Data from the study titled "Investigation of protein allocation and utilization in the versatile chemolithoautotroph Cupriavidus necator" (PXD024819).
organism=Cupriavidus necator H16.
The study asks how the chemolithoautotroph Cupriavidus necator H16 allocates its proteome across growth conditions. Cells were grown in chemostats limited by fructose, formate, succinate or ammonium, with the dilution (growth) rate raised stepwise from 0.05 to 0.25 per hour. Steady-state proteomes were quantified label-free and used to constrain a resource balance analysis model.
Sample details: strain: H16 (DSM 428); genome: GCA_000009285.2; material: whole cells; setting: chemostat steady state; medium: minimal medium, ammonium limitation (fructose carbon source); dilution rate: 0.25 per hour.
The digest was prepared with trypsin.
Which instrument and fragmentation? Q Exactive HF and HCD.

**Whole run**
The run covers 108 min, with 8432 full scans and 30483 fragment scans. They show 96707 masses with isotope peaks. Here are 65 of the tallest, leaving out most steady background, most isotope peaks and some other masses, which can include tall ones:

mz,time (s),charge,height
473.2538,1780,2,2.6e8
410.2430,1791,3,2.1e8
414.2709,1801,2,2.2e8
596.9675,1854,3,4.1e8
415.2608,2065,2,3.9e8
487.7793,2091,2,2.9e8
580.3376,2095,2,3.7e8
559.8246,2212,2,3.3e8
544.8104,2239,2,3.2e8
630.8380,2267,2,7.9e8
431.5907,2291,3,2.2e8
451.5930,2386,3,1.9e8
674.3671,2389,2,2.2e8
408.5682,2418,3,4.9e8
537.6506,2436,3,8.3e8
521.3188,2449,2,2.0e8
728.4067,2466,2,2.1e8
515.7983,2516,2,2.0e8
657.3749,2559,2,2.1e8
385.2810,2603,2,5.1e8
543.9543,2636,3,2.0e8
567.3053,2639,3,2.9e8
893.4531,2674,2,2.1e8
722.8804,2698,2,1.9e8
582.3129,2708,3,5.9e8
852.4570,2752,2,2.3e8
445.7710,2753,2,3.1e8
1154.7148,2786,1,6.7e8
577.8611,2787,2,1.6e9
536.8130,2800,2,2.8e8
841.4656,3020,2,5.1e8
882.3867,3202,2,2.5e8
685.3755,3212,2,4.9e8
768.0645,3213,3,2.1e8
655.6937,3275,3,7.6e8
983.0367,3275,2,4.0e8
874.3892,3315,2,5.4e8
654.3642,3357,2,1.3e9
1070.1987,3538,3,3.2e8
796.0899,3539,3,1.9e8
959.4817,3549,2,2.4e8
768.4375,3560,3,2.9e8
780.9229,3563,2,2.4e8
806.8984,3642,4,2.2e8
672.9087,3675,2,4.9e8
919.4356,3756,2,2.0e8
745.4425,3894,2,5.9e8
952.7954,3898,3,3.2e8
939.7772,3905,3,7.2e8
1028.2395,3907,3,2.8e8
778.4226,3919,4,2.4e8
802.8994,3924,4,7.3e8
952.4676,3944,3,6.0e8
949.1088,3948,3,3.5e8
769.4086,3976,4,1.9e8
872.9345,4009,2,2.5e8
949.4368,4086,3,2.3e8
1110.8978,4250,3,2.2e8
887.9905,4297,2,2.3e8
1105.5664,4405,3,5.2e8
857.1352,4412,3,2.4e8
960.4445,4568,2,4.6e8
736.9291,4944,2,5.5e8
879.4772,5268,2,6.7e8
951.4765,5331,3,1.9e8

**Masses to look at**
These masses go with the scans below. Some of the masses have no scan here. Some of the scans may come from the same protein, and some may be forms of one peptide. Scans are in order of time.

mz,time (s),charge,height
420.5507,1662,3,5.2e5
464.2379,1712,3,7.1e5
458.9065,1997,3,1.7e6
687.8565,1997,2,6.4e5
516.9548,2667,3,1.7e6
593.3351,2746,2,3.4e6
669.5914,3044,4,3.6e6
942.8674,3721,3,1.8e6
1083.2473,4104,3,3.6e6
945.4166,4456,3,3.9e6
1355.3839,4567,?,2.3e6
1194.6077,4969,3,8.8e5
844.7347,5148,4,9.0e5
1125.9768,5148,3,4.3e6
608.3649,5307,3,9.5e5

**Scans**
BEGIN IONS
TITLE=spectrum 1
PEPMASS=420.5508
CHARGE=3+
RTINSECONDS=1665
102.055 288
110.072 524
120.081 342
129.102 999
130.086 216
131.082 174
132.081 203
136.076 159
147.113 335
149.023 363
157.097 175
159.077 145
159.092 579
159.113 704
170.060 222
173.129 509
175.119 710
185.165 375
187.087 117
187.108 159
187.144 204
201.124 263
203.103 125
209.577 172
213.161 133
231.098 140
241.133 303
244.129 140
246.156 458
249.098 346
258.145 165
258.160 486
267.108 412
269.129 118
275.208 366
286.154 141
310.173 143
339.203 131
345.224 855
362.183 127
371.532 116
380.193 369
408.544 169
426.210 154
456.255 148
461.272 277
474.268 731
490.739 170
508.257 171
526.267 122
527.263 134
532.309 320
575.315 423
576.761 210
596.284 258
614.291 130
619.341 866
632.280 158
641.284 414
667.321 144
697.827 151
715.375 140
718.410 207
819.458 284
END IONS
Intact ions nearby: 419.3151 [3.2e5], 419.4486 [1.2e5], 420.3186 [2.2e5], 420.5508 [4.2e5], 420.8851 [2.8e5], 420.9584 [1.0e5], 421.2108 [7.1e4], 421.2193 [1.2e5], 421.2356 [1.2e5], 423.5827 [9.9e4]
What it could be:
* EHIFSATEVAR: 0.99
Explained peaks: a1 = 102.055, immonium H = 110.072, immonium F = 120.081, y1 = 175.119, y2 = 246.156, b2-H2O = 249.098, b2 = 267.108, y3 = 345.224, b3-H2O = 362.183, b3 = 380.193, y4-H2O = 456.255, y4 = 474.268, b4 = 527.263, y5 = 575.315, b5-H2O = 596.284, b5 = 614.291, b6-H2O = 667.321, y7-H2O = 715.375
Looks chimeric with: WVGVTVSAADKK/3 at m/z 420.90, with y1 = 147.113, y2 = 275.208, b2 = 286.154, y4 = 461.272, y5 = 532.309, y6 = 619.341, y7 = 718.410, y8 = 819.458

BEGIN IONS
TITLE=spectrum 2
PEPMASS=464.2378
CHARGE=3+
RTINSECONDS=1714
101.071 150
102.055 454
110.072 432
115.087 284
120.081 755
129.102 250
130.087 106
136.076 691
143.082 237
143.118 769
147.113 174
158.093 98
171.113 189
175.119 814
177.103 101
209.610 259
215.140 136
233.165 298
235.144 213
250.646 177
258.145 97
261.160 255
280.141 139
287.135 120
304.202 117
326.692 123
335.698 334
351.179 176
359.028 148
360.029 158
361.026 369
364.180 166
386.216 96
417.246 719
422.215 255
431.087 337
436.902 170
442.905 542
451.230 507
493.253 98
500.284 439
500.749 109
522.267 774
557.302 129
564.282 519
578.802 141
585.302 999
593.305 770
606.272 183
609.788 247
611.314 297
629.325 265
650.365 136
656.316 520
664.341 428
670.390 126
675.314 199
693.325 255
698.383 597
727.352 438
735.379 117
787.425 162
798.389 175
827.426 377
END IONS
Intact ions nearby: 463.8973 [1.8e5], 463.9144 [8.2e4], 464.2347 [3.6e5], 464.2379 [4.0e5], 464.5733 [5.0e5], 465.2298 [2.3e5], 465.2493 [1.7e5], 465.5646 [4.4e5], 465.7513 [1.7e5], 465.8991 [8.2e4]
What it could be:
* AVREELEM[Oxidation]IER: 0.95
Explained peaks: immonium E = 102.055, a2 = 143.118, y1-NH3 = 158.093, b2 = 171.113, y1 = 175.119, y2-NH3 = 287.135, y3 = 417.246, prec-CH4SO^3+ = 442.905, y4-CH4SO = 500.284, a5 = 557.302, y4 = 564.282, b5 = 585.302, y5-CH4SO = 629.325, a6 = 670.390, y5-H2O = 675.314, y5 = 693.325, b6 = 698.383, b7 = 827.426
Looks chimeric with: AAHAAYAAAAAFER/3 at m/z 464.23, with b2 = 143.082, b3 = 280.141, b4 = 351.179, b5 = 422.215, y3 = 451.230, y4 = 522.267, y5 = 593.305, b7 = 656.316, y6 = 664.341, b8 = 727.352, y7 = 735.379, b9 = 798.389

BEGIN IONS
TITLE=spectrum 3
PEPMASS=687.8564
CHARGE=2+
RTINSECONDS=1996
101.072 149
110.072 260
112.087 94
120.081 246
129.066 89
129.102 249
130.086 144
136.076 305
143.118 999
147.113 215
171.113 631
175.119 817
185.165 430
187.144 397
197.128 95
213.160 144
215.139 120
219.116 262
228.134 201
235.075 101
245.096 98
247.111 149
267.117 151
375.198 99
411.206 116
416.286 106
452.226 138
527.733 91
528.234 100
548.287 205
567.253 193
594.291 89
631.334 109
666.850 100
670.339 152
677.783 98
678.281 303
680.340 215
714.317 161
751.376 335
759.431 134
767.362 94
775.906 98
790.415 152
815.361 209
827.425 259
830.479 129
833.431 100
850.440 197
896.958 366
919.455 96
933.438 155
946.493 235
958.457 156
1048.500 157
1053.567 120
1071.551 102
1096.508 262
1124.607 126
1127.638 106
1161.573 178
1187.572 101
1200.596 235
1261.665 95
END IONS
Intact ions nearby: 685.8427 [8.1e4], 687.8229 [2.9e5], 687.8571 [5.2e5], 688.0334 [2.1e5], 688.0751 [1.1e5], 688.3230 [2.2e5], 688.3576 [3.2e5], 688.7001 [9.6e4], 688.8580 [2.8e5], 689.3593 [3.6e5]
Compared with scan 2, the neutral mass is about 15.99 Da lighter. The peaks in common include that scan's b2, b7 and y1. Shifted by that mass: that scan's y4 to 548.287.
What it could be:
* AVREELEMIER: 0.99
Explained peaks: immonium R-NH3 = 112.087, a2 = 143.118, b2 = 171.113, y1 = 175.119, y4 = 548.287, y9-NH3^2+ = 594.291, y6 = 790.415, b7 = 827.425, y7 = 919.455, y8 = 1048.500, b9 = 1071.551, y9-NH3 = 1187.572, b10 = 1200.596
Looks chimeric with: AVVGANAFAHASGIHQDGVLK/3 at m/z 688.03, with y1 = 147.113, y4 = 416.286, y10 = 1053.567, y11 = 1124.607, y12 = 1261.665

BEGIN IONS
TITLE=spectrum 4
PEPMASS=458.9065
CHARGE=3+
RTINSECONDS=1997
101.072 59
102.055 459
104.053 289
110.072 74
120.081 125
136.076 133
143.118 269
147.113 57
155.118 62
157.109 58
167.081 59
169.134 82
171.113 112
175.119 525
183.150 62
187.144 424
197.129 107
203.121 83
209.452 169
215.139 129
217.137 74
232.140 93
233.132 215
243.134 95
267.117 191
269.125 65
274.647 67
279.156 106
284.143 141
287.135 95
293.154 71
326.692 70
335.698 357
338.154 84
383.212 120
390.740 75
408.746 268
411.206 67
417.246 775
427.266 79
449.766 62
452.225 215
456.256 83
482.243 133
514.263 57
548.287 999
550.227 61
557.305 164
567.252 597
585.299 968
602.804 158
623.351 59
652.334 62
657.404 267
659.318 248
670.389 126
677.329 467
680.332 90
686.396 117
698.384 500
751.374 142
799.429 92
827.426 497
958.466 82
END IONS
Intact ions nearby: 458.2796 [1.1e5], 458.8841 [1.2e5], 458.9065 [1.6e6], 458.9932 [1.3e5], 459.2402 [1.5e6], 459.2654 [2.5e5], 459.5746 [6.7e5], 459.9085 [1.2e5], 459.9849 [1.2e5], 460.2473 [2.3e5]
Same neutral mass as scan 3, in a different charge state and at about the same time. Shared peaks include that scan's b2, b7, y1 and y4.
What it could be:
* AVREELEMIER: 0.99
Explained peaks: immonium E = 102.055, immonium M = 104.053, a2 = 143.118, y1-H2O = 157.109, b2 = 171.113, y1 = 175.119, internal EL-CO = 215.139, internal EL = 243.134, y4^2+ = 274.647, y2-NH3 = 287.135, b5^2+ = 293.154, y3 = 417.246, b4 = 456.256, internal VREE = 514.263, y4 = 548.287, a5 = 557.305, b5 = 585.299, y9^2+ = 602.804, y10^2+ = 652.334, y5-H2O = 659.318, a6 = 670.389, y5 = 677.329, b6 = 698.384, a7 = 799.429, b7 = 827.426, b8 = 958.466

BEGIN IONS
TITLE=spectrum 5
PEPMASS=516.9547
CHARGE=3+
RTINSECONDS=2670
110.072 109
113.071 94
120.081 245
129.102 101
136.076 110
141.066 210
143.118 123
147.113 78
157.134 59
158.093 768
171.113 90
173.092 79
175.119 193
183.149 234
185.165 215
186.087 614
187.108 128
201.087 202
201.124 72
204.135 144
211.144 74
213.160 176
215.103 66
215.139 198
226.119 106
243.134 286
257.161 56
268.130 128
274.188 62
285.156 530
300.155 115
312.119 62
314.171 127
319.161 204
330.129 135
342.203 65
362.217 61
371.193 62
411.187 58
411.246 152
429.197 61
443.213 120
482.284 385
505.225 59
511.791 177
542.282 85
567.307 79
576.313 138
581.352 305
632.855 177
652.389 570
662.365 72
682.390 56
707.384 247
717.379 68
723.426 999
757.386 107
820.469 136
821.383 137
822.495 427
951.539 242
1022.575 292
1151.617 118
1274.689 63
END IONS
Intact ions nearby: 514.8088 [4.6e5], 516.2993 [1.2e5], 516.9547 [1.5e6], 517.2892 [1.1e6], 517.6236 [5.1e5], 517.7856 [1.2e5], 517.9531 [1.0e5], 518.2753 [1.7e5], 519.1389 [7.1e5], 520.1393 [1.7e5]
What it could be:
* NAVLEAEVAAVAHVR: 0.99
Explained peaks: immonium H = 110.072, internal AV-CO = 143.118, a2 = 158.093, internal AV = 171.113, internal EA-CO = 173.092, y1 = 175.119, internal VL-CO = 185.165, b2 = 186.087, internal EA = 201.087, internal VL = 213.160, internal LE-CO = 215.139, internal LE = 243.134, a3 = 257.161, b3-NH3 = 268.130, y2 = 274.188, b3 = 285.156, internal AEV = 300.155, internal EAE-H2O = 312.119, internal LEA = 314.171, internal EAE = 330.129, internal VLE = 342.203, y7^2+ = 362.217, internal AEVA = 371.193, y3 = 411.246, internal EAEV = 429.197, internal LEAE = 443.213, y4 = 482.284, y10^2+ = 511.791, y11-H2O^2+ = 567.307, y11^2+ = 576.313, y5 = 581.352, y12^2+ = 632.855, y6 = 652.389, y13^2+ = 682.390, y7 = 723.426, y8 = 822.495, y9 = 951.539, y10 = 1022.575, y11 = 1151.617

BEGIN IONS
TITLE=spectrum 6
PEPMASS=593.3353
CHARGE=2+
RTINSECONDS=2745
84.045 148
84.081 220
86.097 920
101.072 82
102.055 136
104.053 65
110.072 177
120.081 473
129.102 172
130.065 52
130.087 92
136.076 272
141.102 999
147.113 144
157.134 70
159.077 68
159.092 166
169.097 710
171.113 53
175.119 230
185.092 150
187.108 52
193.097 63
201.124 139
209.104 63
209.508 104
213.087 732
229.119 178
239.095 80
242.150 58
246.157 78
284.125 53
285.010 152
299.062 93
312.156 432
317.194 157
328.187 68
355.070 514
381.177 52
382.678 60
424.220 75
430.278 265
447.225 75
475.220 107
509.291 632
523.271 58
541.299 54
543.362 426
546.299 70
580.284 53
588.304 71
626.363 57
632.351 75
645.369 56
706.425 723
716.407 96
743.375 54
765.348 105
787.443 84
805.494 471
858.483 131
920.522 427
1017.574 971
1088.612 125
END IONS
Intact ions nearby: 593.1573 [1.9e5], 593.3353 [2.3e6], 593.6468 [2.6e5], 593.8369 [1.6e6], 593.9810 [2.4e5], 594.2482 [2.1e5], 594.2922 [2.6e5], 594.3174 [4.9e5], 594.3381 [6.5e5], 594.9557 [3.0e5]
What it could be:
* PAPDVYLLAAR: 0.99
Explained peaks: immonium L/I = 86.097, immonium Y = 136.076, a2 = 141.102, b2 = 169.097, y1 = 175.119, internal PD-CO = 185.092, internal PD = 213.087, y2 = 246.157, internal APD = 284.125, internal PDV = 312.156, y3 = 317.194, b4 = 381.177, y4 = 430.278, internal PDVY = 475.220, y9^2+ = 509.291, y5 = 543.362, internal PDVYL = 588.304, y6 = 706.425, y7 = 805.494, y8 = 920.522, y9 = 1017.574, y10 = 1088.612

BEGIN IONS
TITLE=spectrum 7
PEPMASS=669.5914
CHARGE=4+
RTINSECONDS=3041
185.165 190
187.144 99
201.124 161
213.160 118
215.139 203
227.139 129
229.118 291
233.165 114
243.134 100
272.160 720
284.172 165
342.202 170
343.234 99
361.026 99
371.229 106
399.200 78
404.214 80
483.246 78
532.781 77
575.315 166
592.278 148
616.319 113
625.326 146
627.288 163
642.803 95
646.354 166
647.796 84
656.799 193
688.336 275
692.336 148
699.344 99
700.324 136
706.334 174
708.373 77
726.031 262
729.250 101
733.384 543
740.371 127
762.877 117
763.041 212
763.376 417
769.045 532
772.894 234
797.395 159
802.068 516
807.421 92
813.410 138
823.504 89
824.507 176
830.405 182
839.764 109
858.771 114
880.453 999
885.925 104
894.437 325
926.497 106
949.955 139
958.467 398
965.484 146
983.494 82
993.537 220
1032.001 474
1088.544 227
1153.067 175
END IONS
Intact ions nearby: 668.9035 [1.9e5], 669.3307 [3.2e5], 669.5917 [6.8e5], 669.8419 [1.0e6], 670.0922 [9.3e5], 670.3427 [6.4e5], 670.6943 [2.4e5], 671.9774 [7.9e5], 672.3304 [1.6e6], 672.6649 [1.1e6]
What it could be:
* TGLVELFQQDEREHIFSATEVAR: 0.99
Explained peaks: internal LV-CO = 185.165, internal VE-CO = 201.124, internal LV = 213.160, internal EL-CO = 215.139, internal VE = 229.118, internal EL = 243.134, b3 = 272.160, internal LVE = 342.202, a4 = 343.234, b4 = 371.229, y5 = 575.315, y6 = 646.354, y17^3+ = 688.336, y12^2+ = 708.373, y18^3+ = 726.031, y7 = 733.384, y19^3+ = 769.045, y13^2+ = 772.894, y20^3+ = 802.068, y14^2+ = 830.405, y21^3+ = 839.764, y22^3+ = 858.771, y8 = 880.453, y15-NH3^2+ = 885.925, y15^2+ = 894.437, y16-NH3^2+ = 949.955, y16^2+ = 958.467, y9 = 993.537, y17^2+ = 1032.001, y18^2+ = 1088.544, y19^2+ = 1153.067

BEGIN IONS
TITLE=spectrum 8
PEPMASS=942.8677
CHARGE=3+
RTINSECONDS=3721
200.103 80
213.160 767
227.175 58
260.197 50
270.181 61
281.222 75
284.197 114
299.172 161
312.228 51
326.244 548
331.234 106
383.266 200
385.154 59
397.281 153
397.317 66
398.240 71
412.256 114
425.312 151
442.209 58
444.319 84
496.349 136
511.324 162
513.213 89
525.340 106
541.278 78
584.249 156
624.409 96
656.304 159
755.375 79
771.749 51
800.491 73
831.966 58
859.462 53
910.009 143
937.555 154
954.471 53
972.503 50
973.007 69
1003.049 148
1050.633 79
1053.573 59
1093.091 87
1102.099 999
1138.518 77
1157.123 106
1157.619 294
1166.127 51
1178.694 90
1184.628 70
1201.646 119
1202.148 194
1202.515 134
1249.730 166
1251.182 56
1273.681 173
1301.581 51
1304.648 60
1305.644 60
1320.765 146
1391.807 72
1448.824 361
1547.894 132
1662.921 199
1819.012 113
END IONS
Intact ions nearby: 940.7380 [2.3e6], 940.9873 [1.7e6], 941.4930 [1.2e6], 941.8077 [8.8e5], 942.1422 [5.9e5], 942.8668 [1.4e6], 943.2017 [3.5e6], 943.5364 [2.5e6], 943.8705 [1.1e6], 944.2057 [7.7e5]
What it could be:
* VLIVAQPTWGVDVGAAAQIHNEILALK: 0.99
Explained peaks: internal AQ = 200.103, b2 = 213.160, internal LI = 227.175, y2 = 260.197, internal IVA = 284.197, internal VAQ = 299.172, b3 = 326.244, y3 = 331.234, internal LIVA = 397.281, a4 = 397.317, internal IVAQ = 412.256, b4 = 425.312, internal PTWG = 442.209, y4 = 444.319, b5 = 496.349, internal PTWGV = 541.278, b6 = 624.409, internal PTWGVD = 656.304, y7 = 800.491, y16^2+ = 831.966, y18^2+ = 910.009, y8 = 937.555, y19^2+ = 1003.049, y9 = 1050.633, y20^2+ = 1053.573, y21-H2O^2+ = 1093.091, y21^2+ = 1102.099, y22-H2O^2+ = 1157.123, y22-NH3^2+ = 1157.619, y22^2+ = 1166.127, y10 = 1178.694, y23^2+ = 1201.646, y23^2+ isotope = 1202.148, y11 = 1249.730, y24^2+ = 1251.182, y12 = 1320.765, y13 = 1391.807, y14 = 1448.824, y15 = 1547.894, y16 = 1662.921, y18 = 1819.012

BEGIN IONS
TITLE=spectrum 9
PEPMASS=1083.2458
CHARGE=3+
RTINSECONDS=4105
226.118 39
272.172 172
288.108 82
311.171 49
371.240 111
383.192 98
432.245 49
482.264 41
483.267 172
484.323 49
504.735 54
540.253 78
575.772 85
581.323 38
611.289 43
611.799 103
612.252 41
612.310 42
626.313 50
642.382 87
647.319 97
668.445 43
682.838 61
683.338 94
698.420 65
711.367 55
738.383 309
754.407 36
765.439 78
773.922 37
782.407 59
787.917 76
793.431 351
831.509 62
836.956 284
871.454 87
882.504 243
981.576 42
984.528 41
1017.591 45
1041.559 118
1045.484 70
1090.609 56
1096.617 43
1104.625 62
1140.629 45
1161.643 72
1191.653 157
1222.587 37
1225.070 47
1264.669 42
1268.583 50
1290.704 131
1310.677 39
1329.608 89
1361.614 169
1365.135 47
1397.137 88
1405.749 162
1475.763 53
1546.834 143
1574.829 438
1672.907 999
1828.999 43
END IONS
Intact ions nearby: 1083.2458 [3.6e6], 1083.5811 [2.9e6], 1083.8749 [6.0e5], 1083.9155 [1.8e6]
What it could be:
* RSPAAPNVPSLAEQGVPGIDVSSWYALLVPR isolated at M+1: 0.90
Explained peaks: y2 = 272.172, internal PNV = 311.171, y3 = 371.240, internal PGID = 383.192, internal PGIDV = 482.264, b5 = 483.267, y4 = 484.323, b12^2+ = 581.323, internal PSLAEQ = 626.313, y6 = 668.445, b15^2+ = 738.383, a8 = 765.439, b16^2+ = 787.917, b8 = 793.431, y7 = 831.509, y15^2+ = 836.956, y8 = 1017.591, b11 = 1090.609, y9 = 1104.625, b12 = 1161.643, y10 = 1191.653, y12 = 1405.749, b15 = 1475.763, a16 = 1546.834, b16 = 1574.829, y15 = 1672.907, y17 = 1828.999

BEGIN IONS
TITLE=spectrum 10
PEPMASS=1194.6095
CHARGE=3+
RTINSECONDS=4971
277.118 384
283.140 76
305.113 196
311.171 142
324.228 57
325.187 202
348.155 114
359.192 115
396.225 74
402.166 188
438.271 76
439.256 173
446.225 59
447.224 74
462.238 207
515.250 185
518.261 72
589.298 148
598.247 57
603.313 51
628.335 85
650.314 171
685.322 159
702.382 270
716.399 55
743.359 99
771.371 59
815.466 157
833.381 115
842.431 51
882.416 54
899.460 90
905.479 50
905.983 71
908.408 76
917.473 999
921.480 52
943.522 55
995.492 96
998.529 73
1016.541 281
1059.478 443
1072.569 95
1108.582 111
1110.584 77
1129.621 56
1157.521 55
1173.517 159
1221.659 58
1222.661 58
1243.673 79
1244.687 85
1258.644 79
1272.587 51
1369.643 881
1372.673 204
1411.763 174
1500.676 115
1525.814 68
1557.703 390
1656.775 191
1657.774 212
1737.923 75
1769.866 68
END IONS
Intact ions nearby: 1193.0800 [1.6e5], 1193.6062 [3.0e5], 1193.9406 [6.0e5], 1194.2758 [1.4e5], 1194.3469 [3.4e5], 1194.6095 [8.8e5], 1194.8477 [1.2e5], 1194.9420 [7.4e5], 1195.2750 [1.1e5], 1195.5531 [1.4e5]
What it could be:
* FEAVAALIQEWNPVQLIVGMPVNPEGGEQPSMK isolated at M+3: 0.99
Explained peaks: b2 = 277.118, internal NPV = 311.171, internal PVQ = 325.187, b3 = 348.155, internal PVQL = 438.271, b4 = 447.224, y4 = 462.238, b5 = 518.261, b6 = 589.298, internal PEGGEQ = 598.247, y13^2+ = 685.322, b7 = 702.382, b8 = 815.466, y8 = 833.381, b9 = 943.522, y10 = 1059.478, b10 = 1072.569, y11 = 1173.517, b11 = 1258.644, y12 = 1272.587, y13 = 1369.643, y14 = 1500.676, y15 = 1557.703, y16 = 1656.775, y16 isotope = 1657.774, y17 = 1769.866

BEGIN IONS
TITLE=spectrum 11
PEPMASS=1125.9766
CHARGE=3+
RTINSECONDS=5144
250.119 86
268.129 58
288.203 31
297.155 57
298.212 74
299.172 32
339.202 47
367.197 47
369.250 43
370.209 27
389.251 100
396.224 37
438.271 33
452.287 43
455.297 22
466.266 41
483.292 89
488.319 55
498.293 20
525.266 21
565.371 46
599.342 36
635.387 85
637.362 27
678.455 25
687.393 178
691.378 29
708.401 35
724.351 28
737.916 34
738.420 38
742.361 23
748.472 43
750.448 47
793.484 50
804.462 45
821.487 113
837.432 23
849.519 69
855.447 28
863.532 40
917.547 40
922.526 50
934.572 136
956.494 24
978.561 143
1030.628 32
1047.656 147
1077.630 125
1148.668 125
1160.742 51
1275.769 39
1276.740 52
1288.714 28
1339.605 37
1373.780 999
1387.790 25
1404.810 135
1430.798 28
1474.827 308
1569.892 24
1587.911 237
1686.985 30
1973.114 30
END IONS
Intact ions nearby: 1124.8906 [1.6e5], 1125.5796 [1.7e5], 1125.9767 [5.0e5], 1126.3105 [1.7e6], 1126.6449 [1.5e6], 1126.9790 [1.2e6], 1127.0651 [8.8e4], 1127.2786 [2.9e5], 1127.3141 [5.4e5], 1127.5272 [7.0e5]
What it could be:
* ALLANPQLLILDEPTSVLTPQAVETLFVTLR: 0.99
Explained peaks: y2 = 288.203, internal PQA = 297.155, b3 = 298.212, internal LAN = 299.172, internal PQL = 339.202, b4 = 369.250, y3 = 389.251, internal LANP = 396.224, internal PQLL = 452.287, a5 = 455.297, b5-NH3 = 466.266, b5 = 483.292, y4 = 488.319, internal PTSVL = 498.293, internal PQAVE = 525.266, internal PQLLI = 565.371, internal PTSVLT = 599.342, y5 = 635.387, internal PQLLIL = 678.455, y12^2+ = 687.393, b7-NH3 = 691.378, b7 = 708.401, y13^2+ = 737.916, y13^2+ isotope = 738.420, y6 = 748.472, b8-NH3 = 804.462, b8 = 821.487, y7 = 849.519, b9-NH3 = 917.547, b9 = 934.572, y8 = 978.561, b10-NH3 = 1030.628, b10 = 1047.656, y9 = 1077.630, y10 = 1148.668, b11 = 1160.742, b12 = 1275.769, y12 = 1373.780, b13-NH3 = 1387.790, b13 = 1404.810, y13 = 1474.827, y14-H2O = 1569.892, y14 = 1587.911, y15 = 1686.985

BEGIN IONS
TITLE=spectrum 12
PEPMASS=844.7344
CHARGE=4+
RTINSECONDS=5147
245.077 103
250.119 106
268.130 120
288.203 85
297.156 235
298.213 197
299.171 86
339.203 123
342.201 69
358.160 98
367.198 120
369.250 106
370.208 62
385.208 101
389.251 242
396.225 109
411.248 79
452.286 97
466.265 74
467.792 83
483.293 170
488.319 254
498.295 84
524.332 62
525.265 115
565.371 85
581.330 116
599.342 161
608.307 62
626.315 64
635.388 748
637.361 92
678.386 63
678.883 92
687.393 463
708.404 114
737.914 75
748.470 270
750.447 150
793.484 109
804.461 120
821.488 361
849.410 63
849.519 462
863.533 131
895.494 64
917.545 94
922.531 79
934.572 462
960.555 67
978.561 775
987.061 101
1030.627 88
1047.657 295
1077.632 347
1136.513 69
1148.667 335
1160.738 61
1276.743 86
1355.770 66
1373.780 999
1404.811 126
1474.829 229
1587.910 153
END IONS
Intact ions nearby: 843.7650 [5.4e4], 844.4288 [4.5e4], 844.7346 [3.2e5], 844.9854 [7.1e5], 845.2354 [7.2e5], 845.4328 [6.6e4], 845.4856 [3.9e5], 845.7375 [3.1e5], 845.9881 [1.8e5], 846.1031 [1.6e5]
Same neutral mass as scan 11, at another charge and at about the same time. Recurring here: scan 11's y8, y9, y10, y12, y12^2+, y13, y13^2+ and y14.
What it could be:
* ALLANPQLLILDEPTSVLTPQAVETLFVTLR: 0.99
Explained peaks: internal DE = 245.077, y2 = 288.203, internal PQA = 297.156, b3 = 298.213, internal LAN = 299.171, internal PQL = 339.203, internal ILD = 342.201, internal LDE = 358.160, b4 = 369.250, internal PTSV = 385.208, y3 = 389.251, internal LANP = 396.225, internal PQLL = 452.286, b5-NH3 = 466.265, b5 = 483.293, y4 = 488.319, internal PTSVL = 498.295, internal PQAVE = 525.265, internal PQLLI = 565.371, internal PTSVLT = 599.342, internal PQAVET = 626.315, y5 = 635.388, y12-H2O^2+ = 678.386, y12-NH3^2+ = 678.883, y12^2+ = 687.393, b7 = 708.404, y13^2+ = 737.914, y6 = 748.470, b8-NH3 = 804.461, b8 = 821.488, y7 = 849.519, b9-NH3 = 917.545, b9 = 934.572, y8-H2O = 960.555, y8 = 978.561, b10-NH3 = 1030.627, b10 = 1047.657, y9 = 1077.632, y10 = 1148.667, b11 = 1160.738, y12-H2O = 1355.770, y12 = 1373.780, b13 = 1404.811, y13 = 1474.829, y14 = 1587.910

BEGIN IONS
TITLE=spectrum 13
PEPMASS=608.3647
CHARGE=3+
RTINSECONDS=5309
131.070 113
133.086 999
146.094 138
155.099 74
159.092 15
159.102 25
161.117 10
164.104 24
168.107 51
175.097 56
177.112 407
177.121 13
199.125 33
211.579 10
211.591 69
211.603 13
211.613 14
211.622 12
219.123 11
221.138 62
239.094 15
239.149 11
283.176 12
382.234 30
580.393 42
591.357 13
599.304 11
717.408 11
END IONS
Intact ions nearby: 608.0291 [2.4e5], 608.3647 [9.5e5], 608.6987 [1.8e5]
What it could be: unidentified

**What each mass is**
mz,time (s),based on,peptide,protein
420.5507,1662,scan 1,EHIFSATEVAR,HAD family phosphatase (Q0KF95)
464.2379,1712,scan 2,AVREELEM[Oxidation]IER,HAD family phosphatase (Q0KF95)
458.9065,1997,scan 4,AVREELEMIER,HAD family phosphatase (Q0KF95)
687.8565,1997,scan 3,AVREELEMIER,HAD family phosphatase (Q0KF95)
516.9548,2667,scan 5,NAVLEAEVAAVAHVR,HAD family phosphatase (Q0KF95)
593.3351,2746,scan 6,PAPDVYLLAAR,HAD family phosphatase (Q0KF95)
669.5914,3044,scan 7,TGLVELFQQDEREHIFSATEVAR,HAD family phosphatase (Q0KF95)
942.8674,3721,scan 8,VLIVAQPTWGVDVGAAAQIHNEILALK,ABC transporter ATP-binding protein (Q0KD37)
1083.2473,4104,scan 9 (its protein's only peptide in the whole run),RSPAAPNVPSLAEQGVPGIDVSSWYALLVPR isolated at M+1,Probable extra-cytoplasmic solute receptor (Q0K379) (rests on one peptide)
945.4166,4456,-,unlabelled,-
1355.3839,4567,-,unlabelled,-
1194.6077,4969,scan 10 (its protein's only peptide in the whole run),FEAVAALIQEWNPVQLIVGMPVNPEGGEQPSMK isolated at M+3,H16_A2915 (rests on one peptide)
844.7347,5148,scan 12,ALLANPQLLILDEPTSVLTPQAVETLFVTLR,ABC transporter ATP-binding protein (Q0KD37)
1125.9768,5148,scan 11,ALLANPQLLILDEPTSVLTPQAVETLFVTLR,ABC transporter ATP-binding protein (Q0KD37)
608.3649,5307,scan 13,unlabelled,-

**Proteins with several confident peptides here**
- Scans 1, 2, 3, 4, 5, 6 and 7: 5 peptides of HAD family phosphatase (H16_A0174, Q0KF95). These scans cover residues 58-68, 87-101, 132-154 and 157-167 of its 228 residues.
- Scans 8, 11 and 12: 2 peptides of ABC transporter ATP-binding protein (H16_A0938, Q0KD37). These scans cover residues 156-186 and 424-450 of its 520 residues.